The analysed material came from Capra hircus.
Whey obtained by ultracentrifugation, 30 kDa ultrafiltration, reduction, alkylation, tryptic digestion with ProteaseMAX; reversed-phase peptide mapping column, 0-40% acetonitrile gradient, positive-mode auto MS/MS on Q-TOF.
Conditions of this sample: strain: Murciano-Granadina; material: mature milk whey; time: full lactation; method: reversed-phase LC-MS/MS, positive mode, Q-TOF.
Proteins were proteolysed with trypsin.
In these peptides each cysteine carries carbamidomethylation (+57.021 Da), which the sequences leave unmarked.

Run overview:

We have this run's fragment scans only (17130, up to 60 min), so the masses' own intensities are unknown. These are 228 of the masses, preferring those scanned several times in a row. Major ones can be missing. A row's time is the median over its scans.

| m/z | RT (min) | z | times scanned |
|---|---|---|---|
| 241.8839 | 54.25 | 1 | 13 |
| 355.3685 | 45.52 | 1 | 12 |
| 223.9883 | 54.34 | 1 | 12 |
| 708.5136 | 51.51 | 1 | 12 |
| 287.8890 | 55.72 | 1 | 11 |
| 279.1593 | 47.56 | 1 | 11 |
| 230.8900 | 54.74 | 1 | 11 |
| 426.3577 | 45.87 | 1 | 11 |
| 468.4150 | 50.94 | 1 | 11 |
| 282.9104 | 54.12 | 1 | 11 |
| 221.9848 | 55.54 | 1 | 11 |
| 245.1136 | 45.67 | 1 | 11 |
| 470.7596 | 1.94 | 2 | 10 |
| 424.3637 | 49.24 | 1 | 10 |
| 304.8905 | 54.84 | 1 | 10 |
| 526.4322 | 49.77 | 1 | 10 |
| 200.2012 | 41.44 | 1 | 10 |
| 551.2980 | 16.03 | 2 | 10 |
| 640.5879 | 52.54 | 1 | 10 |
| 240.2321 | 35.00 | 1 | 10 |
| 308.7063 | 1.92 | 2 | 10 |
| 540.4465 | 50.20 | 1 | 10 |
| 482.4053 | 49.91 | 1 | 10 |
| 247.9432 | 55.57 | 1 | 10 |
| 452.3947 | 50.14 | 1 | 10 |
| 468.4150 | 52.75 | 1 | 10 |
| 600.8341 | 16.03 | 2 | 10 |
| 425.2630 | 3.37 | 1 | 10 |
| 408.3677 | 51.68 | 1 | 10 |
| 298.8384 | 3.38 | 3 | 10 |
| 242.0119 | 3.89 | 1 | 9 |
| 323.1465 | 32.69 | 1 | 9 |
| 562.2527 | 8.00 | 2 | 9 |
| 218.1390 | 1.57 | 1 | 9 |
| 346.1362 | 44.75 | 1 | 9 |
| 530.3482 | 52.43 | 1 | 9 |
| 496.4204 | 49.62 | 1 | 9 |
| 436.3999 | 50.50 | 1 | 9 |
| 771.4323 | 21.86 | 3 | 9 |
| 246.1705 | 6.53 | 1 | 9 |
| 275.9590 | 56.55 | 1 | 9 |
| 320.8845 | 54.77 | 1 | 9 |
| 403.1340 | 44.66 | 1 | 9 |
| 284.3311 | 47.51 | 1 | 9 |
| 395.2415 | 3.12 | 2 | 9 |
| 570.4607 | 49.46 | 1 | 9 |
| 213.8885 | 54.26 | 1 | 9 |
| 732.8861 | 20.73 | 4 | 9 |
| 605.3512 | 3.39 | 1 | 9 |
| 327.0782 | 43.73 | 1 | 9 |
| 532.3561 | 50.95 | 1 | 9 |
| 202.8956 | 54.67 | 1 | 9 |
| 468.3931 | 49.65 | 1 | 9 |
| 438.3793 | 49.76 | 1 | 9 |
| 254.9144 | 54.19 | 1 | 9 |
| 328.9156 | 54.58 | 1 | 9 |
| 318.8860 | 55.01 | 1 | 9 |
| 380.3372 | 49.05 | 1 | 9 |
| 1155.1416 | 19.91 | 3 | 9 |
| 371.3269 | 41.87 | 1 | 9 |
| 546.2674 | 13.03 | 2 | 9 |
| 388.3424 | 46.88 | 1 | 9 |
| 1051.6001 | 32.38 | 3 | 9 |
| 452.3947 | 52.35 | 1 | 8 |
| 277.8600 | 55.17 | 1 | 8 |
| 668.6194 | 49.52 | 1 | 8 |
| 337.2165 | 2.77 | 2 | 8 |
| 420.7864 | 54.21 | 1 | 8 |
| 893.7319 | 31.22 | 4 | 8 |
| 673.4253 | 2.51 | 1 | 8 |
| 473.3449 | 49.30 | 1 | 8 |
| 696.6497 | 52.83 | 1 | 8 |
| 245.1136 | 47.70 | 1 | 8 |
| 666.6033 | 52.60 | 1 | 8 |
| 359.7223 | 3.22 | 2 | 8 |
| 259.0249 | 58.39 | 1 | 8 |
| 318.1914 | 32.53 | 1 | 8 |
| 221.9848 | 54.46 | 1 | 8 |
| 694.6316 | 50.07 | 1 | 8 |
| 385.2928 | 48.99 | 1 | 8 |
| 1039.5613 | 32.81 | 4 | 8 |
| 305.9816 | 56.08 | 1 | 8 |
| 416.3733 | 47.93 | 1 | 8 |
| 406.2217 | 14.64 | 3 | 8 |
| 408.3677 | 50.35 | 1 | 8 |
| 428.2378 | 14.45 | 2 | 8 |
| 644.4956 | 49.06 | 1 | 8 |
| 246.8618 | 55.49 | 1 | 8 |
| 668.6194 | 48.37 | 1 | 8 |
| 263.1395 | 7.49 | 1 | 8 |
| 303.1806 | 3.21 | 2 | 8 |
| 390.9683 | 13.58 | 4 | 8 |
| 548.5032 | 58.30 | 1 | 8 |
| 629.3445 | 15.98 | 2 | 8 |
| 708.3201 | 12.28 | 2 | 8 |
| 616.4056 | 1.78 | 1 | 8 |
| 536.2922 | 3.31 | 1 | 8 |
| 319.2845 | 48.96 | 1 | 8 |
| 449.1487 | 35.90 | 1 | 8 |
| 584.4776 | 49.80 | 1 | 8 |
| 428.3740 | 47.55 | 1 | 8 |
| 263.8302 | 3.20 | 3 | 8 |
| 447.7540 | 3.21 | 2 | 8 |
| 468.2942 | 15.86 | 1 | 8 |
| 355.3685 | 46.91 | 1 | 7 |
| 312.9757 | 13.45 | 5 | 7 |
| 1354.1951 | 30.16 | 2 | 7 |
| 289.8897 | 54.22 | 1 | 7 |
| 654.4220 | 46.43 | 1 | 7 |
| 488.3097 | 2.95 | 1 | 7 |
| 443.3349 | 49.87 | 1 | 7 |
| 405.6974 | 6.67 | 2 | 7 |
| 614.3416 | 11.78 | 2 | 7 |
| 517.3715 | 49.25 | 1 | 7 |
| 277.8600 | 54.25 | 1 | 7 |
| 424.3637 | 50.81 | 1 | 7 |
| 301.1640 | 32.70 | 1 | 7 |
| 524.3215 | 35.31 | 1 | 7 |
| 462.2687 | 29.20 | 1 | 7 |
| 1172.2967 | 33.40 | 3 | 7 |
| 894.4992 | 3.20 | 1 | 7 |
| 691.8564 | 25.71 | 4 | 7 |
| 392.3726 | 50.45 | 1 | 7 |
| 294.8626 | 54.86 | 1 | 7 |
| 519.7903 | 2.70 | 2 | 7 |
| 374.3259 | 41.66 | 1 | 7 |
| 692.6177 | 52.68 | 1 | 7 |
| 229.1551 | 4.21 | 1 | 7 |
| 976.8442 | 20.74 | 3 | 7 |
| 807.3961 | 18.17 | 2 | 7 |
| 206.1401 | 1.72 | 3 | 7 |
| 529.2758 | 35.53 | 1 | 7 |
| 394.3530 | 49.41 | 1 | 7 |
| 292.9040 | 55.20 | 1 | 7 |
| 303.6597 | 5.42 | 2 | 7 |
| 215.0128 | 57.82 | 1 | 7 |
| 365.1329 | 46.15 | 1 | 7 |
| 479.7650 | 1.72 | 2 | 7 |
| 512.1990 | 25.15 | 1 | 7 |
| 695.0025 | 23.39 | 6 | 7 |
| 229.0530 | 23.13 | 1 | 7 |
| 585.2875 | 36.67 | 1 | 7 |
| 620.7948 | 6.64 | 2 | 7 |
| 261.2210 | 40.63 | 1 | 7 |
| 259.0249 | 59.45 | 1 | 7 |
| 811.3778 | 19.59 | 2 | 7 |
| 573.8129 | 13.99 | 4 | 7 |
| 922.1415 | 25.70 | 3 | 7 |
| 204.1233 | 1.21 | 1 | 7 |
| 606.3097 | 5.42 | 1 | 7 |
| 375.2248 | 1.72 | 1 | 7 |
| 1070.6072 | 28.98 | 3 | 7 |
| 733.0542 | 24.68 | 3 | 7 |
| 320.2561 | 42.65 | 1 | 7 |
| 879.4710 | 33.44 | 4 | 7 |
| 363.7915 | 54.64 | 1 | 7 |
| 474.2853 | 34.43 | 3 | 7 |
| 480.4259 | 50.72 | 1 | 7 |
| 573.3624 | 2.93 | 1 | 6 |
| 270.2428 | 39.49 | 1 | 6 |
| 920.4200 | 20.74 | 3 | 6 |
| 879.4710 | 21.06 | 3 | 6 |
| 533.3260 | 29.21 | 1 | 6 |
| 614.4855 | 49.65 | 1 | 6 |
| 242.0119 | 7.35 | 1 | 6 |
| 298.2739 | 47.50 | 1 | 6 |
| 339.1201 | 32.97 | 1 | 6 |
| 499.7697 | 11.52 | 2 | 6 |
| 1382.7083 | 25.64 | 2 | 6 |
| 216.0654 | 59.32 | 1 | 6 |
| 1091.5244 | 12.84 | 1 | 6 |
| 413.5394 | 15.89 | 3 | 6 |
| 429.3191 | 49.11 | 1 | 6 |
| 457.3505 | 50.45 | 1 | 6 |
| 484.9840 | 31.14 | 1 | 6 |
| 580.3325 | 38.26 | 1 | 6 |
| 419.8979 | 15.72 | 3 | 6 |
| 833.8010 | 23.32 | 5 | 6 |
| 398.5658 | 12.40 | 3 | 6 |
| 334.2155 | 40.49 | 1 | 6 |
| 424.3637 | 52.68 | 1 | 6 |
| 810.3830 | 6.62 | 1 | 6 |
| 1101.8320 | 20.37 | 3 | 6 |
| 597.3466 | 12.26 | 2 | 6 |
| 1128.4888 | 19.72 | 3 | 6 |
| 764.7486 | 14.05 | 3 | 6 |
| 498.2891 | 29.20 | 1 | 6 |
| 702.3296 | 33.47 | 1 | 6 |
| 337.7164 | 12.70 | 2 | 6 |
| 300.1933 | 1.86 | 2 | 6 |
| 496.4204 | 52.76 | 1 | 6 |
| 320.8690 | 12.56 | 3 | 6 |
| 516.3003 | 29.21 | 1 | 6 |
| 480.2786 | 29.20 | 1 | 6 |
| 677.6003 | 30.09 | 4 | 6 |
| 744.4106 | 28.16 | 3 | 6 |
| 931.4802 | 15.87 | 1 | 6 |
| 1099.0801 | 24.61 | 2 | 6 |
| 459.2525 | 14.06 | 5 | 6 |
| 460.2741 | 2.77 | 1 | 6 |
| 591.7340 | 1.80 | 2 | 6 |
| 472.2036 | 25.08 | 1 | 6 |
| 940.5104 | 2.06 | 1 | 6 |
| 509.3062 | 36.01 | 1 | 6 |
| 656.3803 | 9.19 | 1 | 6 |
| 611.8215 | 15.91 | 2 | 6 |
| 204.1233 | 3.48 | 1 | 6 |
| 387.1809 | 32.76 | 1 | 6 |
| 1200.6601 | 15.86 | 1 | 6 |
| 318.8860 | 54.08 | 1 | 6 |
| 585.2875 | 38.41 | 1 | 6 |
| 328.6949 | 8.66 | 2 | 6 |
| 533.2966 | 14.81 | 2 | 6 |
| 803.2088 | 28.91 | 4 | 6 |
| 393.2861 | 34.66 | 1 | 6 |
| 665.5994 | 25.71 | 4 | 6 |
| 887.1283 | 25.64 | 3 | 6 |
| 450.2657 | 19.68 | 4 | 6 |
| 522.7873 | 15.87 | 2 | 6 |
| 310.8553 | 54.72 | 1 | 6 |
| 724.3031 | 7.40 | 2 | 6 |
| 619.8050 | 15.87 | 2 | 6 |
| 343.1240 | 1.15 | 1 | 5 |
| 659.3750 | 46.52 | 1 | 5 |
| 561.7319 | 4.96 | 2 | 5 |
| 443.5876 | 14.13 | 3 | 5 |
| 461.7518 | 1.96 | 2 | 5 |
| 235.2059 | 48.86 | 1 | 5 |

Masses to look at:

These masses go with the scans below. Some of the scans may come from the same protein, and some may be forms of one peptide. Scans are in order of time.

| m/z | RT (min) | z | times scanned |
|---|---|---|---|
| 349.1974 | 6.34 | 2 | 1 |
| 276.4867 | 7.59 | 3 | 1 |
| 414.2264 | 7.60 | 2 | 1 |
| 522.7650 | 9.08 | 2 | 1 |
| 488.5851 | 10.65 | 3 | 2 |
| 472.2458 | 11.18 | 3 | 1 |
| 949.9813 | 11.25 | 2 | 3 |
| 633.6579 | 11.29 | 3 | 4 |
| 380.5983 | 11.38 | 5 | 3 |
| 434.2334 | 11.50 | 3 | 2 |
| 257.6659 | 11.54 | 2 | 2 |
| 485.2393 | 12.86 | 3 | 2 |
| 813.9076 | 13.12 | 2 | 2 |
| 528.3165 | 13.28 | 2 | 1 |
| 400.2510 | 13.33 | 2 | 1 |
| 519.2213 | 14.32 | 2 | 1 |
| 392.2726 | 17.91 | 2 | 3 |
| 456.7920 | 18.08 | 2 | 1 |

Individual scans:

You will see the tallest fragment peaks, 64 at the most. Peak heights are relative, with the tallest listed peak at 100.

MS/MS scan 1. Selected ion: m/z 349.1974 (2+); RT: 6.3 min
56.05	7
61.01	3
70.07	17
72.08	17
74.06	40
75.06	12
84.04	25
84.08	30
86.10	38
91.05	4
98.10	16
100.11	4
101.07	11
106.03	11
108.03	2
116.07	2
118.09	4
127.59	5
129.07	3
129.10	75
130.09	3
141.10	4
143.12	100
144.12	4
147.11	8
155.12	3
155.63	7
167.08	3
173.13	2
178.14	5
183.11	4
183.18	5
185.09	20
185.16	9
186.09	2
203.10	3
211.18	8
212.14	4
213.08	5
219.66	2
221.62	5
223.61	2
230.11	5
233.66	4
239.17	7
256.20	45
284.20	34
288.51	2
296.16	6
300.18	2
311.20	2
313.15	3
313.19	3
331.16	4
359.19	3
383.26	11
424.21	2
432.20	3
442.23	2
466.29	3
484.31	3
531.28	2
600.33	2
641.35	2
Top candidate: not identified

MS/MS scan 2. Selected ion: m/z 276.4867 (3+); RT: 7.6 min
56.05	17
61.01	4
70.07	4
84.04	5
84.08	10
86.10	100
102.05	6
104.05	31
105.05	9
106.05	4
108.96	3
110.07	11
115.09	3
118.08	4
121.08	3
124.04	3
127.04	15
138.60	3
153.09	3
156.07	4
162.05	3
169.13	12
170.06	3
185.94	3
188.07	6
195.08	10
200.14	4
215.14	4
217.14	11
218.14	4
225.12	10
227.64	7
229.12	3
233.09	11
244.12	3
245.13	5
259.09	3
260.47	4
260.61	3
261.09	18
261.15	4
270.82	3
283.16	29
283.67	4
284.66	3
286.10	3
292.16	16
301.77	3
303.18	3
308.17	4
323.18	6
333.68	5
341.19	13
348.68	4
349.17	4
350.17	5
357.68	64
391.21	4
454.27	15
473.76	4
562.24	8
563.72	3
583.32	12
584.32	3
Top candidate: LMELGHK - 80%
Protein: Glycosylation-dependent cell adhesion molecule 1 (GLYCAM1, P81447), if the peptide is right
Peak identities: immonium E-H2O = 84.04, immonium K-NH3 = 84.08, immonium L/I = 86.10, immonium M = 104.05, immonium H = 110.07, int. GH = 195.08, a(2) = 217.14, y(4)++ = 227.64, int. ME-CO = 233.09, b(2) = 245.13, int. ME = 261.09, y(5)-H2O++ = 283.16, y(5)++ = 292.16, y(3)-H2O = 323.18, y(3) = 341.19, y(6)-H2O++ = 348.68, y(6)-NH3++ = 349.17, y(6)++ = 357.68, y(4) = 454.27, y(5) = 583.32

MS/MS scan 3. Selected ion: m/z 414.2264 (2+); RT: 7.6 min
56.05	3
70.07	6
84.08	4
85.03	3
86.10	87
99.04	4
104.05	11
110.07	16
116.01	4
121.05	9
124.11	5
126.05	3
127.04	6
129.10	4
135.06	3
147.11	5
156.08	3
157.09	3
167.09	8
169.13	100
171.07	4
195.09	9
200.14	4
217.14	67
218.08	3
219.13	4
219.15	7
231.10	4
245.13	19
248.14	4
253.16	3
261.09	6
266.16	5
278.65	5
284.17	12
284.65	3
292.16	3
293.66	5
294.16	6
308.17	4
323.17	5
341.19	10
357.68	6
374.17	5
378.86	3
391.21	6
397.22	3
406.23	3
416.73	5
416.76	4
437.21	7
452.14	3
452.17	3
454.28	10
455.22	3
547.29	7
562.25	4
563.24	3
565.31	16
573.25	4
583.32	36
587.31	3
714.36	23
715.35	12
Top candidate: LMELGHK - 99%
Protein: Glycosylation-dependent cell adhesion molecule 1 (GLYCAM1, P81447)
Peak identities: immonium L/I = 86.10, immonium M = 104.05, immonium H = 110.07, y(1)-H2O = 129.10, y(1) = 147.11, int. GH = 195.09, a(2) = 217.14, y(4)-NH3++ = 219.13, b(2) = 245.13, int. ME = 261.09, y(2)-H2O = 266.16, y(2) = 284.17, y(5)++ = 292.16, int. LGH = 308.17, y(3) = 341.19, y(6)++ = 357.68, b(3) = 374.17, int. ELGH = 437.21, y(4) = 454.28, y(5)-H2O = 565.31, y(5) = 583.32, y(6) = 714.36

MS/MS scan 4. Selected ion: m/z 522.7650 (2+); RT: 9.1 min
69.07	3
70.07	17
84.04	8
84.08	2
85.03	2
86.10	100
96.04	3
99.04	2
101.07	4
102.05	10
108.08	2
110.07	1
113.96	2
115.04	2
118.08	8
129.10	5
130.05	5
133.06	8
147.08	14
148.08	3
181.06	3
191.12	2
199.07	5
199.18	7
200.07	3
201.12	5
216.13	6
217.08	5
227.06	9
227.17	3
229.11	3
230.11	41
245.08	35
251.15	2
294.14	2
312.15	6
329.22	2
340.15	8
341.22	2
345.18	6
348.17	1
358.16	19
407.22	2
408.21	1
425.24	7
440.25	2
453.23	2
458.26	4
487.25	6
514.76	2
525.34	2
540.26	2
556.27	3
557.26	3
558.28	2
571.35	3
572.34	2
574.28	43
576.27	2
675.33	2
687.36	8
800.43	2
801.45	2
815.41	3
Top candidate: EDLISKEPN - 99%
Protein: Glycosylation-dependent cell adhesion molecule 1 (GLYCAM1, P81447)
Peak identities: immonium P = 70.07, immonium E-H2O = 84.04, immonium K-NH3 = 84.08, immonium L/I = 86.10, a(1) = 102.05, y(1) = 133.06, int. LI-CO = 199.18, int. IS = 201.12, int. SK = 216.13, a(2) = 217.08, b(2)-H2O = 227.06, int. LI = 227.17, y(2) = 230.11, b(2) = 245.08, b(3)-H2O = 340.15, int. SKE = 345.18, b(3) = 358.16, b(7)++ = 408.21, b(4)-H2O = 453.23, int. ISKE = 458.26, y(4) = 487.25, b(5)-H2O = 540.26, y(5)-H2O = 556.27, y(5)-NH3 = 557.26, b(5) = 558.28, y(5) = 574.28, y(6) = 687.36, b(7) = 815.41

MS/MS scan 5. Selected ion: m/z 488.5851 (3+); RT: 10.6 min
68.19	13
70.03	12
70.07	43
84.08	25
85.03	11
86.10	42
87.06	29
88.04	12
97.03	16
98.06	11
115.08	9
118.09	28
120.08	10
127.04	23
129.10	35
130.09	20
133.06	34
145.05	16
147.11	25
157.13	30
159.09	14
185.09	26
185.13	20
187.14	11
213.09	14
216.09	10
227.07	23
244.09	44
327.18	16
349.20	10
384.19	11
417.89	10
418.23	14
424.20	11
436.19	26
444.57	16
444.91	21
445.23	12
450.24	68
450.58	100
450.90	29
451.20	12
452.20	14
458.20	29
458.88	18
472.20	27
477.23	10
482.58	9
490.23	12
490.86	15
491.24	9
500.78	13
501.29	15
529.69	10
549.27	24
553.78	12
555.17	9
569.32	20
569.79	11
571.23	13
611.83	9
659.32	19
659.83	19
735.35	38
Top candidate: DPNHFRPAGLPDK - 90%
Protein: Serum amyloid A protein (LOC102168428, A0A452FLJ4)
Peak identities: immonium P = 70.07, immonium K-NH3 = 84.08, immonium L/I = 86.10, immonium N = 87.06, a(1) = 88.04, immonium F = 120.08, y(1)-H2O = 129.10, y(1)-NH3 = 130.09, y(1) = 147.11, a(2) = 185.09, b(2) = 213.09, y(7)++ = 349.20, b(6)++ = 384.19, b(7)-NH3++ = 424.20, precursor-H2O+++ = 482.58, y(9)++ = 500.78, y(10)++ = 569.32, b(12)++ = 659.32

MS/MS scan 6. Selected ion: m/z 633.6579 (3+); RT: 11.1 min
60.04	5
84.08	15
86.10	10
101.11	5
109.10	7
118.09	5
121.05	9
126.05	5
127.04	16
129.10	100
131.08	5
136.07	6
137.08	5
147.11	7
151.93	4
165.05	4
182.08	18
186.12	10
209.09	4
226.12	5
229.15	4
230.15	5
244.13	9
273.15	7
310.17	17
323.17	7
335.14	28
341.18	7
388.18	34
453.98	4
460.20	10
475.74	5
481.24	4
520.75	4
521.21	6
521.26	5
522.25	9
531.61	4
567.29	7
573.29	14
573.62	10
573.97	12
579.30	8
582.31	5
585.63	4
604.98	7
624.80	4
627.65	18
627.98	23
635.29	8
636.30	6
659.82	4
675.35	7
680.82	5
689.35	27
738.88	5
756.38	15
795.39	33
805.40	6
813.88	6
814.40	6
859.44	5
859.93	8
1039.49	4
Top candidate: SGKDPNHFRPAGLPDKY - 90%
Protein: Serum amyloid A protein (LOC102168428, A0A452FLJ4)
Peak identities: a(1) = 60.04, immonium K-NH3 = 84.08, immonium L/I = 86.10, immonium K = 101.11, b(3)++ = 137.08, y(1) = 182.08, int. PAG = 226.12, b(3) = 273.15, y(2) = 310.17, int. KDP = 341.18, b(4) = 388.18, y(4) = 522.25, y(10)-H2O++ = 573.29, y(10)++ = 582.31, y(15)+++ = 585.63, precursor-H2O+++ = 627.65, precursor-NH3+++ = 627.98, b(13)-NH3++ = 680.82, b(13)++ = 689.35, y(13)++ = 756.38, b(15)++ = 795.39, y(14)++ = 813.88, b(16)++ = 859.44, b(9) = 1039.49

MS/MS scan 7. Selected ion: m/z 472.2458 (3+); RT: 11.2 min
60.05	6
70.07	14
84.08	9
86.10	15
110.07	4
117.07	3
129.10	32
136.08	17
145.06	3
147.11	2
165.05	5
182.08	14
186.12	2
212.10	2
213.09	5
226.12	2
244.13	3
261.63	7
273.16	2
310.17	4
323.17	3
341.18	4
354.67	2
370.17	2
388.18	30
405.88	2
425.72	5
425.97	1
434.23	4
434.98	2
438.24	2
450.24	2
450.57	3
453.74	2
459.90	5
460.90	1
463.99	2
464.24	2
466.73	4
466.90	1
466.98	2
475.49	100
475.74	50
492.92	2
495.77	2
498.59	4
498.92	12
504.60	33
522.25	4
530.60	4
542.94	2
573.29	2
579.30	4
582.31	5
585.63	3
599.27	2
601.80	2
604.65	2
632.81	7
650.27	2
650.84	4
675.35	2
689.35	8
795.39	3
Against scan 6, the neutral mass is about 484.24 Da lighter. The peaks in common include scan 6's y(1), y(2), y(4) and y(10)++.
Top candidate: NHFRPAGLPDKY - 70%
Protein: Serum amyloid A protein (LOC102168428, A0A452FLJ4), if the peptide is right
Peak identities: immonium P = 70.07, immonium K-NH3 = 84.08, immonium L/I = 86.10, immonium H = 110.07, immonium Y = 136.08, y(1) = 182.08, y(4)++ = 261.63, y(2) = 310.17, y(11)+++ = 434.23, b(8)-H2O++ = 438.24, b(9)++ = 495.77, y(4) = 522.25, y(10)++ = 582.31, y(11)++ = 650.84

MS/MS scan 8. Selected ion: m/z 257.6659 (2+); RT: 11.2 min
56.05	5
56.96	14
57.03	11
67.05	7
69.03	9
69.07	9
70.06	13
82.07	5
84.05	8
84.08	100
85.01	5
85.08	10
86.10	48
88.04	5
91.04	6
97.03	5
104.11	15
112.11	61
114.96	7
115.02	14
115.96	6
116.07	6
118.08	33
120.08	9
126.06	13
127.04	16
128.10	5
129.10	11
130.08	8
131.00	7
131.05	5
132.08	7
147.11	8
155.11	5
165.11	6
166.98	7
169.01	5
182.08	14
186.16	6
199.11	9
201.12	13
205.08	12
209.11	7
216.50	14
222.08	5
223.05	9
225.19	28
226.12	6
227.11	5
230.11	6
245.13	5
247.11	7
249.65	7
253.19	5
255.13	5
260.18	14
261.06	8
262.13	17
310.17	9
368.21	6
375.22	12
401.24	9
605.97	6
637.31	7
Top candidate: not identified

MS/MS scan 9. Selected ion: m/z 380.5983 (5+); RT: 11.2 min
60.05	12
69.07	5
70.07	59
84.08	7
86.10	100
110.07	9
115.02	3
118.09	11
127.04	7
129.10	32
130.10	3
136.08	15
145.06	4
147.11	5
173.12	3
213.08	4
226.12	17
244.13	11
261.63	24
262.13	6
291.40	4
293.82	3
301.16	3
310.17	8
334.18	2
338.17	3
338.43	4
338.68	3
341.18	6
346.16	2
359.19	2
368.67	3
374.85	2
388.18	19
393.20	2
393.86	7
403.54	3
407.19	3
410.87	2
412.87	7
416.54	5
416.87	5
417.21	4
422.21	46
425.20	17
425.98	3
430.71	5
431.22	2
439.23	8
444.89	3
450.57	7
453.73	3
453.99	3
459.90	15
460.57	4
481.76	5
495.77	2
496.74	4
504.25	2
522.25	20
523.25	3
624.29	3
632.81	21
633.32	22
Same neutral mass as scan 6, in a different charge state and at about the same time. Shared peaks include that scan's b(4), y(2) and y(4).
Top candidate: SGKDPNHFRPAGLPDKY - 90%
Protein: Serum amyloid A protein (LOC102168428, A0A452FLJ4)
Peak identities: a(1) = 60.05, immonium P = 70.07, immonium K-NH3 = 84.08, immonium L/I = 86.10, immonium H = 110.07, immonium Y = 136.08, int. DP = 213.08, int. PAG = 226.12, int. KD = 244.13, y(4)++ = 261.63, y(2) = 310.17, y(6)-NH3++ = 338.17, int. KDP = 341.18, b(7)++ = 368.67, b(4) = 388.18, y(3)-H2O = 407.19, b(12)+++ = 422.21, y(3) = 425.20, b(13)+++ = 459.90, y(4) = 522.25, b(12)-NH3++ = 624.29, b(12)++ = 632.81, b(12)++ iso1 = 633.32

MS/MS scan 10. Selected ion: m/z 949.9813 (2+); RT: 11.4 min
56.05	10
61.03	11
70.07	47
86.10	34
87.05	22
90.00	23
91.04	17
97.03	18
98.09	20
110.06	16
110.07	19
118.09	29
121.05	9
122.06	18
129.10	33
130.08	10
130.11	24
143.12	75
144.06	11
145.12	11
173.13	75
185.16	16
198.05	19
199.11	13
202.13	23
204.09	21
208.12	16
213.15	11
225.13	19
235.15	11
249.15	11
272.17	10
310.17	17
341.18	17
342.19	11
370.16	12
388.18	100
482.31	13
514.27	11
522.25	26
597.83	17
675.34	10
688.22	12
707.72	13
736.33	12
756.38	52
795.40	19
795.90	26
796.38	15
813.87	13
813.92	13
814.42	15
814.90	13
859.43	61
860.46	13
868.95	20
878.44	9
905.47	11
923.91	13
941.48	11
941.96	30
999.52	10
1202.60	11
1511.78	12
The same neutral mass as scan 6, in a different charge state and at about the same time. The peaks in common include scan 6's b(4), b(15)++, b(16)++, y(2), y(4) and y(13)++.
Top candidate: SGKDPNHFRPAGLPDKY - 90%
Protein: Serum amyloid A protein (LOC102168428, A0A452FLJ4)
Peak identities: immonium P = 70.07, immonium L/I = 86.10, immonium H = 110.07, y(2) = 310.17, int. KDP = 341.18, b(4) = 388.18, y(4) = 522.25, y(6)-NH3 = 675.34, b(7) = 736.33, y(13)++ = 756.38, b(15)++ = 795.40, b(15)++ iso1 = 795.90, y(14)++ = 813.92, y(14)++ iso1 = 814.42, b(16)++ = 859.43, y(8) = 860.46, y(15)-H2O++ = 868.95, precursor-NH3++ = 941.48, y(9)-NH3 = 999.52, y(13) = 1511.78

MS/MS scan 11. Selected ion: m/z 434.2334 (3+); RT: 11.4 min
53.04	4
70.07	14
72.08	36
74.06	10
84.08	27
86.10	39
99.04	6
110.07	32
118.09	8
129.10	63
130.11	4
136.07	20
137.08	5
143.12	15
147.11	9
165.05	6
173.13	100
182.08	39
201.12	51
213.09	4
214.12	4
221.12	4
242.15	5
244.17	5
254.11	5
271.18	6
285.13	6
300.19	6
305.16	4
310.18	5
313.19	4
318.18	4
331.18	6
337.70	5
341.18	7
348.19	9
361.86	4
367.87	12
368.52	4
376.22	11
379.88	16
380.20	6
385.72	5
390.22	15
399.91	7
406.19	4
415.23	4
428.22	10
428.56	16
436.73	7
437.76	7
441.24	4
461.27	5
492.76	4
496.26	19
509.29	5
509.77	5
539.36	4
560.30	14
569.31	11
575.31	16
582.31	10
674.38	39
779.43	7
Against scan 10, this peptide measures about 598.27 Da lighter. Recurring here: scan 10's y(2). Shifted by that mass, divided by the ion's charge: scan 10's b(15)++ to 496.26 (b(9)++ here), b(16)++ to 560.30 (b(10)++ here).
Top candidate: HFRPAGLPDKY - 99%
Protein: Serum amyloid A protein (LOC102168428, A0A452FLJ4)
Peak identities: immonium P = 70.07, immonium K-NH3 = 84.08, immonium L/I = 86.10, immonium H = 110.07, immonium Y = 136.07, y(1) = 182.08, b(3)++ = 221.12, b(2) = 285.13, b(5)++ = 305.16, y(2) = 310.18, int. PDK = 341.18, b(7)++ = 390.22, precursor-H2O+++ = 428.22, precursor-NH3+++ = 428.56, b(3) = 441.24, b(9)++ = 496.26, b(10)++ = 560.30, y(10)++ = 582.31, b(7) = 779.43

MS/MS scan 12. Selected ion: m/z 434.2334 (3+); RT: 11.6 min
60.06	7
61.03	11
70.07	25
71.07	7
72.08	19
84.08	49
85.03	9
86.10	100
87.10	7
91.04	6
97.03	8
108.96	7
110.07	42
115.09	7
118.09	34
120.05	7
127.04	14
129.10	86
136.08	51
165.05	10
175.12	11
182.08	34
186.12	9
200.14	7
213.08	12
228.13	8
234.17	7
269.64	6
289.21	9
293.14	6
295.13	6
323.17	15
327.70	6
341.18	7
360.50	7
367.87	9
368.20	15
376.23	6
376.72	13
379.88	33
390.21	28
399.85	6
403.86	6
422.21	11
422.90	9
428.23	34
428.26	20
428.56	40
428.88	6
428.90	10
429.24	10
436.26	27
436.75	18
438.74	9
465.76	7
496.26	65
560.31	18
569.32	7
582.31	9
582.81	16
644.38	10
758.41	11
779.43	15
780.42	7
The same precursor as scan 11 and at about the same time. Shared peaks include that scan's b(7), b(7)++, b(9)++, b(10)++, y(1) and y(10)++.
Top candidate: HFRPAGLPDKY - 90%
Protein: Serum amyloid A protein (LOC102168428, A0A452FLJ4)
Peak identities: immonium P = 70.07, immonium K-NH3 = 84.08, immonium L/I = 86.10, immonium H = 110.07, immonium Y = 136.08, y(1) = 182.08, int. PDK = 341.18, b(7)++ = 390.21, y(8)-NH3++ = 422.21, precursor-H2O+++ = 428.23, precursor-NH3+++ = 428.56, int. PAGLP = 436.26, b(8)++ = 438.74, b(9)++ = 496.26, b(10)++ = 560.31, y(10)++ = 582.31, b(7) = 779.43

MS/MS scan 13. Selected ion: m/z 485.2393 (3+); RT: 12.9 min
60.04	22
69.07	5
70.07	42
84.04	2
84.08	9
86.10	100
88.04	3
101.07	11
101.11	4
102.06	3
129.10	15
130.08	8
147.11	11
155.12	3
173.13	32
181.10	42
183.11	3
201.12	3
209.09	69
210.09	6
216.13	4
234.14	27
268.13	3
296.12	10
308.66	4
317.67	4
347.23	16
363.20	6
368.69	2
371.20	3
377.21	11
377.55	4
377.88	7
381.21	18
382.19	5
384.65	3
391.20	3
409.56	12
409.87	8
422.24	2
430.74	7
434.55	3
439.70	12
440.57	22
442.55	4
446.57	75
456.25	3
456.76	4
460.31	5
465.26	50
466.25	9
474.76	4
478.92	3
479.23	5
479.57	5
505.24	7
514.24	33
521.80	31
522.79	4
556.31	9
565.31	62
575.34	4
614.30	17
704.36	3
Top candidate: EPSIS(ph)REDLISK - 99%
Protein: Glycosylation-dependent cell adhesion molecule 1 (GLYCAM1, P81447)
Peak identities: immonium S = 60.04, immonium P = 70.07, immonium E-H2O = 84.04, immonium K-NH3 = 84.08, immonium L/I = 86.10, immonium D = 88.04, immonium K = 101.11, a(1) = 102.06, y(1)-H2O = 129.10, y(1)-NH3 = 130.08, y(1) = 147.11, int. SI-CO = 173.13, int. SI = 201.12, b(2)-H2O = 209.09, y(2)-H2O = 216.13, y(2) = 234.14, b(3)-H2O = 296.12, y(3) = 347.23, b(7)-H3PO4++ = 391.20, y(10)+++ = 409.87, y(7)++ = 430.74, y(4) = 460.31, y(8)-H3PO4++ = 465.26, precursor-H2O+++ = 479.23, precursor-H2O+++ iso1 = 479.57, y(8)-H2O++ = 505.24, y(8)++ = 514.24, y(9)-H3PO4++ = 521.80, y(10)-H3PO4++ = 565.31, y(5) = 575.34, y(10)++ = 614.30

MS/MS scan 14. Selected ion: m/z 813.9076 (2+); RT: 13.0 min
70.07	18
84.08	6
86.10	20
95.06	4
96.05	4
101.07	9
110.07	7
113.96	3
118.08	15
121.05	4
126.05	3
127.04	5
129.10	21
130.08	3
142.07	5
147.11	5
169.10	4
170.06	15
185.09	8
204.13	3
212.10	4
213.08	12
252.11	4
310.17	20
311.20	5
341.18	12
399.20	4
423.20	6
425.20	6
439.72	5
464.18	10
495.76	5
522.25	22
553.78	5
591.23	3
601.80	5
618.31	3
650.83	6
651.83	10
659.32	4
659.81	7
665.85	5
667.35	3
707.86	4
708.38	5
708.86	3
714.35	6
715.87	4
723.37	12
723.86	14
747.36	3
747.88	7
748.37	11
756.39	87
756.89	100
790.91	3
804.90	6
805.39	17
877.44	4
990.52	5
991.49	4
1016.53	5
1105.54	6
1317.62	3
Against scan 5, the neutral mass is about 163.07 Da heavier. The peaks in common include that scan's b(2) and b(12)++. Moved by the same mass: scan 5's y(1) to 310.17 (y(2) here).
Top candidate: DPNHFRPAGLPDKY - 99%
Protein: Serum amyloid A protein (LOC102168428, A0A452FLJ4)
Peak identities: immonium P = 70.07, immonium K-NH3 = 84.08, immonium L/I = 86.10, immonium H = 110.07, int. PA = 169.10, a(2) = 185.09, b(2) = 213.08, y(2) = 310.17, int. PDK = 341.18, y(3) = 425.20, b(4) = 464.18, y(4) = 522.25, b(11)++ = 601.80, y(5)-NH3 = 618.31, y(11)++ = 650.83, b(12)++ = 659.32, y(12)++ = 707.86, b(13)-H2O++ = 714.35, b(13)++ = 723.37, y(13)-NH3++ = 747.88, y(13)++ = 756.39, y(13)++ iso1 = 756.89, precursor-H2O++ = 804.90, precursor-NH3++ = 805.39, y(9) = 1016.53, b(10) = 1105.54, b(12) = 1317.62

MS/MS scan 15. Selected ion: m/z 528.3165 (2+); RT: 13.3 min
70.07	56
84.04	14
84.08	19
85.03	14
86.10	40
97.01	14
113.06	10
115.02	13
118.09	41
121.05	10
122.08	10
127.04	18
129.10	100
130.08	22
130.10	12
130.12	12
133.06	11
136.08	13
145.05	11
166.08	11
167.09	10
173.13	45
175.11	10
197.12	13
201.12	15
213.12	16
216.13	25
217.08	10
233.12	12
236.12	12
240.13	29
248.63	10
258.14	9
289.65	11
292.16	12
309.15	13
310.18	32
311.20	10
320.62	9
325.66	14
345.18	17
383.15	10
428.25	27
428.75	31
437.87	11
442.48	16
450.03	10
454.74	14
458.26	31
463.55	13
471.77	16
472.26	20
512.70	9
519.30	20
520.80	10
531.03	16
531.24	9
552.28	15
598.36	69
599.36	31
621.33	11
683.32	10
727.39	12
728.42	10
Top candidate: ISKEPNVIR - 35%
Protein: Glycosylation-dependent cell adhesion molecule 1 (GLYCAM1, P81447), if the peptide is right
Peak identities: immonium P = 70.07, immonium K-NH3 = 84.08, immonium L/I = 86.10, a(2) = 173.13, b(2) = 201.12, y(7)++ = 428.25, b(4) = 458.26, y(8)++ = 471.77, precursor-H2O++ = 519.30, y(5) = 598.36

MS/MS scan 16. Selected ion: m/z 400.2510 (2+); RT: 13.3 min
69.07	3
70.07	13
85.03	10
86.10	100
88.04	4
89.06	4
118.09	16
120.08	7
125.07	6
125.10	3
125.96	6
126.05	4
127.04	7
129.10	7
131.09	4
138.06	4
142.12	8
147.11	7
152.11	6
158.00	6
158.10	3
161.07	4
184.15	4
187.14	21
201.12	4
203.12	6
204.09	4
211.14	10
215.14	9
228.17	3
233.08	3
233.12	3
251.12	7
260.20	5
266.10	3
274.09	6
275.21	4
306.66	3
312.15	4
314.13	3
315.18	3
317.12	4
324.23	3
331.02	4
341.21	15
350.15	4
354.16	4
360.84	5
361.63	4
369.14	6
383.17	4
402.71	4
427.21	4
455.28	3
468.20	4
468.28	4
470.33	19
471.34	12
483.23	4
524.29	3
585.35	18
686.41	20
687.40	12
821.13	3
Top candidate: ITDPLLK - 80% or LTDPLLK - 15%
These differ only by I and L, which have the same mass.
Protein: Serum amyloid A protein (LOC102168428, A0A452FLJ4)
Peak identities (best match): immonium P = 70.07, immonium L/I = 86.10, immonium D = 88.04, y(1) = 147.11, a(2) = 187.14, int. PL = 211.14, b(2) = 215.14, y(2) = 260.20, b(3)-H2O = 312.15, int. TDP = 314.13, int. PLL = 324.23, b(4) = 427.21, y(4) = 470.33, y(5) = 585.35, y(6) = 686.41

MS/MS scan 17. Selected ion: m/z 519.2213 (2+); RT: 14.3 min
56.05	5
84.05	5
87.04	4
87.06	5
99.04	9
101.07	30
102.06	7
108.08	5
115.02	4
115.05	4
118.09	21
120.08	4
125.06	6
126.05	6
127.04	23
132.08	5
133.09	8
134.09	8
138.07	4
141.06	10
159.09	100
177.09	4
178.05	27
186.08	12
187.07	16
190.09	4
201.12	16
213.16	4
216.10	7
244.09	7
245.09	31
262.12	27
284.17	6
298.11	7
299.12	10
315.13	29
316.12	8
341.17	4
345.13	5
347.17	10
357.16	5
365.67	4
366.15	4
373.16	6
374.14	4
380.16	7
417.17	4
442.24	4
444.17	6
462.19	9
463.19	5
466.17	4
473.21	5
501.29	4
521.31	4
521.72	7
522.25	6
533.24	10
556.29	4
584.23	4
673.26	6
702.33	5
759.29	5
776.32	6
Top candidate: ADQFANEWG - 95%
Protein: Serum amyloid A protein (LOC102168428, A0A452FLJ4)
Peak identities: immonium E-H2O = 84.05, immonium Q = 101.07, immonium E = 102.06, immonium F = 120.08, immonium W = 159.09, b(2) = 187.07, y(2) = 262.12, b(3) = 315.13, y(3)-H2O = 373.16, b(4) = 462.19, b(5) = 533.24, b(7)-NH3 = 759.29, b(7) = 776.32

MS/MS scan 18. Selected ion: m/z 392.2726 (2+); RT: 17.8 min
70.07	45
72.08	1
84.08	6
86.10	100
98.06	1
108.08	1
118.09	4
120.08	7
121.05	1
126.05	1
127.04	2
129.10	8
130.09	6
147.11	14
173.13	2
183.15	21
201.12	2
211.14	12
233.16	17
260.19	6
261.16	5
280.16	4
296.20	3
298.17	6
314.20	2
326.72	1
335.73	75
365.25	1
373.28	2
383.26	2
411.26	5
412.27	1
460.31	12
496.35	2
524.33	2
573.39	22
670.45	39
Top candidate: LPLSILK - 99%
Protein: Glycosylation-dependent cell adhesion molecule 1 (GLYCAM1, P81447)
Peak identities: immonium P = 70.07, immonium K-NH3 = 84.08, immonium L/I = 86.10, y(1)-H2O = 129.10, y(1)-NH3 = 130.09, y(1) = 147.11, int. LS-CO = 173.13, a(2) = 183.15, int. LS = 201.12, b(2) = 211.14, y(2) = 260.19, int. PLS-H2O = 280.16, int. LSI-H2O = 296.20, int. PLS = 298.17, int. LSI = 314.20, y(6)-H2O++ = 326.72, y(6)++ = 335.73, y(3) = 373.28, precursor-H2O++ = 383.26, b(4) = 411.26, y(4) = 460.31, y(5) = 573.39, y(6) = 670.45

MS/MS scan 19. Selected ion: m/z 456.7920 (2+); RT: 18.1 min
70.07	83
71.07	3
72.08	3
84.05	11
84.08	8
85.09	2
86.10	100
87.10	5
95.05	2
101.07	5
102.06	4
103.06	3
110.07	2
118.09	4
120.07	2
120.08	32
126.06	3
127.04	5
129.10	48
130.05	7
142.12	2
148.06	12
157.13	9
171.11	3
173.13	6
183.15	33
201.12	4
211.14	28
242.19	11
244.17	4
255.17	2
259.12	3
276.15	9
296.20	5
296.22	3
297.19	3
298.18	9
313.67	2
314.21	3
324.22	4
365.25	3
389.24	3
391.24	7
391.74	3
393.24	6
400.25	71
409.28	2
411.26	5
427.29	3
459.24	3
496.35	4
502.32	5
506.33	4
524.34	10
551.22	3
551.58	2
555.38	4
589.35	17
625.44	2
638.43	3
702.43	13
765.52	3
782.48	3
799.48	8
Against scan 18, this peptide measures about 129.04 Da heavier. Recurring here: that scan's b(2) and b(4). Shifted by that mass: that scan's y(1) to 276.15 (y(2) here), y(2) to 389.24 (y(3) here), y(3) to 502.32 (y(4) here), y(4) to 589.35 (y(5) here), y(5) to 702.43 (y(6) here).
Top candidate: LPLSILKE - 99%
Protein: Glycosylation-dependent cell adhesion molecule 1 (GLYCAM1, P81447)
Peak identities: immonium P = 70.07, immonium P iso1 = 71.07, immonium E-H2O = 84.05, immonium K-NH3 = 84.08, immonium L/I = 86.10, immonium L/I iso1 = 87.10, immonium E = 102.06, y(1)-H2O = 130.05, y(1) = 148.06, int. LS-CO = 173.13, a(2) = 183.15, int. LS = 201.12, b(2) = 211.14, int. LK = 242.19, y(2)-NH3 = 259.12, y(2) = 276.15, int. PLS = 298.18, b(3) = 324.22, y(3) = 389.24, y(7)-H2O++ = 391.24, y(7)-NH3++ = 391.74, b(4)-H2O = 393.24, y(7)++ = 400.25, b(4) = 411.26, int. LSIL = 427.29, y(4) = 502.32, b(5)-H2O = 506.33, b(5) = 524.34, y(5) = 589.35, y(6) = 702.43, b(7) = 765.52, y(7) = 799.48

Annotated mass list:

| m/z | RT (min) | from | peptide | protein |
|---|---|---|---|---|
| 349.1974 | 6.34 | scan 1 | not assigned | - |
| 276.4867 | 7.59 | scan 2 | LMELGHK (uncertain) | GLYCAM1, if the peptide is right |
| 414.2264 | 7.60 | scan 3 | LMELGHK | GLYCAM1 |
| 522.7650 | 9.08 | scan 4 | EDLISKEPN | GLYCAM1 |
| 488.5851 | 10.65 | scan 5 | DPNHFRPAGLPDK | Serum amyloid A protein (A0A452FLJ4) |
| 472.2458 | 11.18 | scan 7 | NHFRPAGLPDKY (uncertain) | Serum amyloid A protein (A0A452FLJ4), if the peptide is right |
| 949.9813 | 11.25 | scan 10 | SGKDPNHFRPAGLPDKY | Serum amyloid A protein (A0A452FLJ4) |
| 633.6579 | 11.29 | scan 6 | SGKDPNHFRPAGLPDKY | Serum amyloid A protein (A0A452FLJ4) |
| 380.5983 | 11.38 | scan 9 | SGKDPNHFRPAGLPDKY | Serum amyloid A protein (A0A452FLJ4) |
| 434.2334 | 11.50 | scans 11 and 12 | HFRPAGLPDKY | Serum amyloid A protein (A0A452FLJ4) |
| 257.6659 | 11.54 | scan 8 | not assigned | - |
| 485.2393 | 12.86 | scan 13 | EPSIS(ph)REDLISK | GLYCAM1 |
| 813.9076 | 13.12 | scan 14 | DPNHFRPAGLPDKY | Serum amyloid A protein (A0A452FLJ4) |
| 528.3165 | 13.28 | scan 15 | ISKEPNVIR (only a guess) | GLYCAM1, if the peptide is right |
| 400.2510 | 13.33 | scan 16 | ITDPLLK (I or L uncertain) | Serum amyloid A protein (A0A452FLJ4) |
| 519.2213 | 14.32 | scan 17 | ADQFANEWG | Serum amyloid A protein (A0A452FLJ4) |
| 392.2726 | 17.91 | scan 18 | LPLSILK | GLYCAM1 |
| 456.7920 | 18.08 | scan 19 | LPLSILKE | GLYCAM1 |

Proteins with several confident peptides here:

- Scans 3, 4, 13, 18 and 19: 5 peptides of Glycosylation-dependent cell adhesion molecule 1 (GLYCAM1, P81447). These scans cover residues 55-69, 84-91 and 119-125 of its 154 residues. Scans 2 and 15 may belong here too.
- Scans 5, 6, 9, 10, 11, 12, 14, 16 and 17: 6 peptides of Serum amyloid A protein (LOC102168428, A0A452FLJ4). These scans cover residues 88-94, 107-115 and 117-133 of its 133 residues. Scan 7 may belong here too.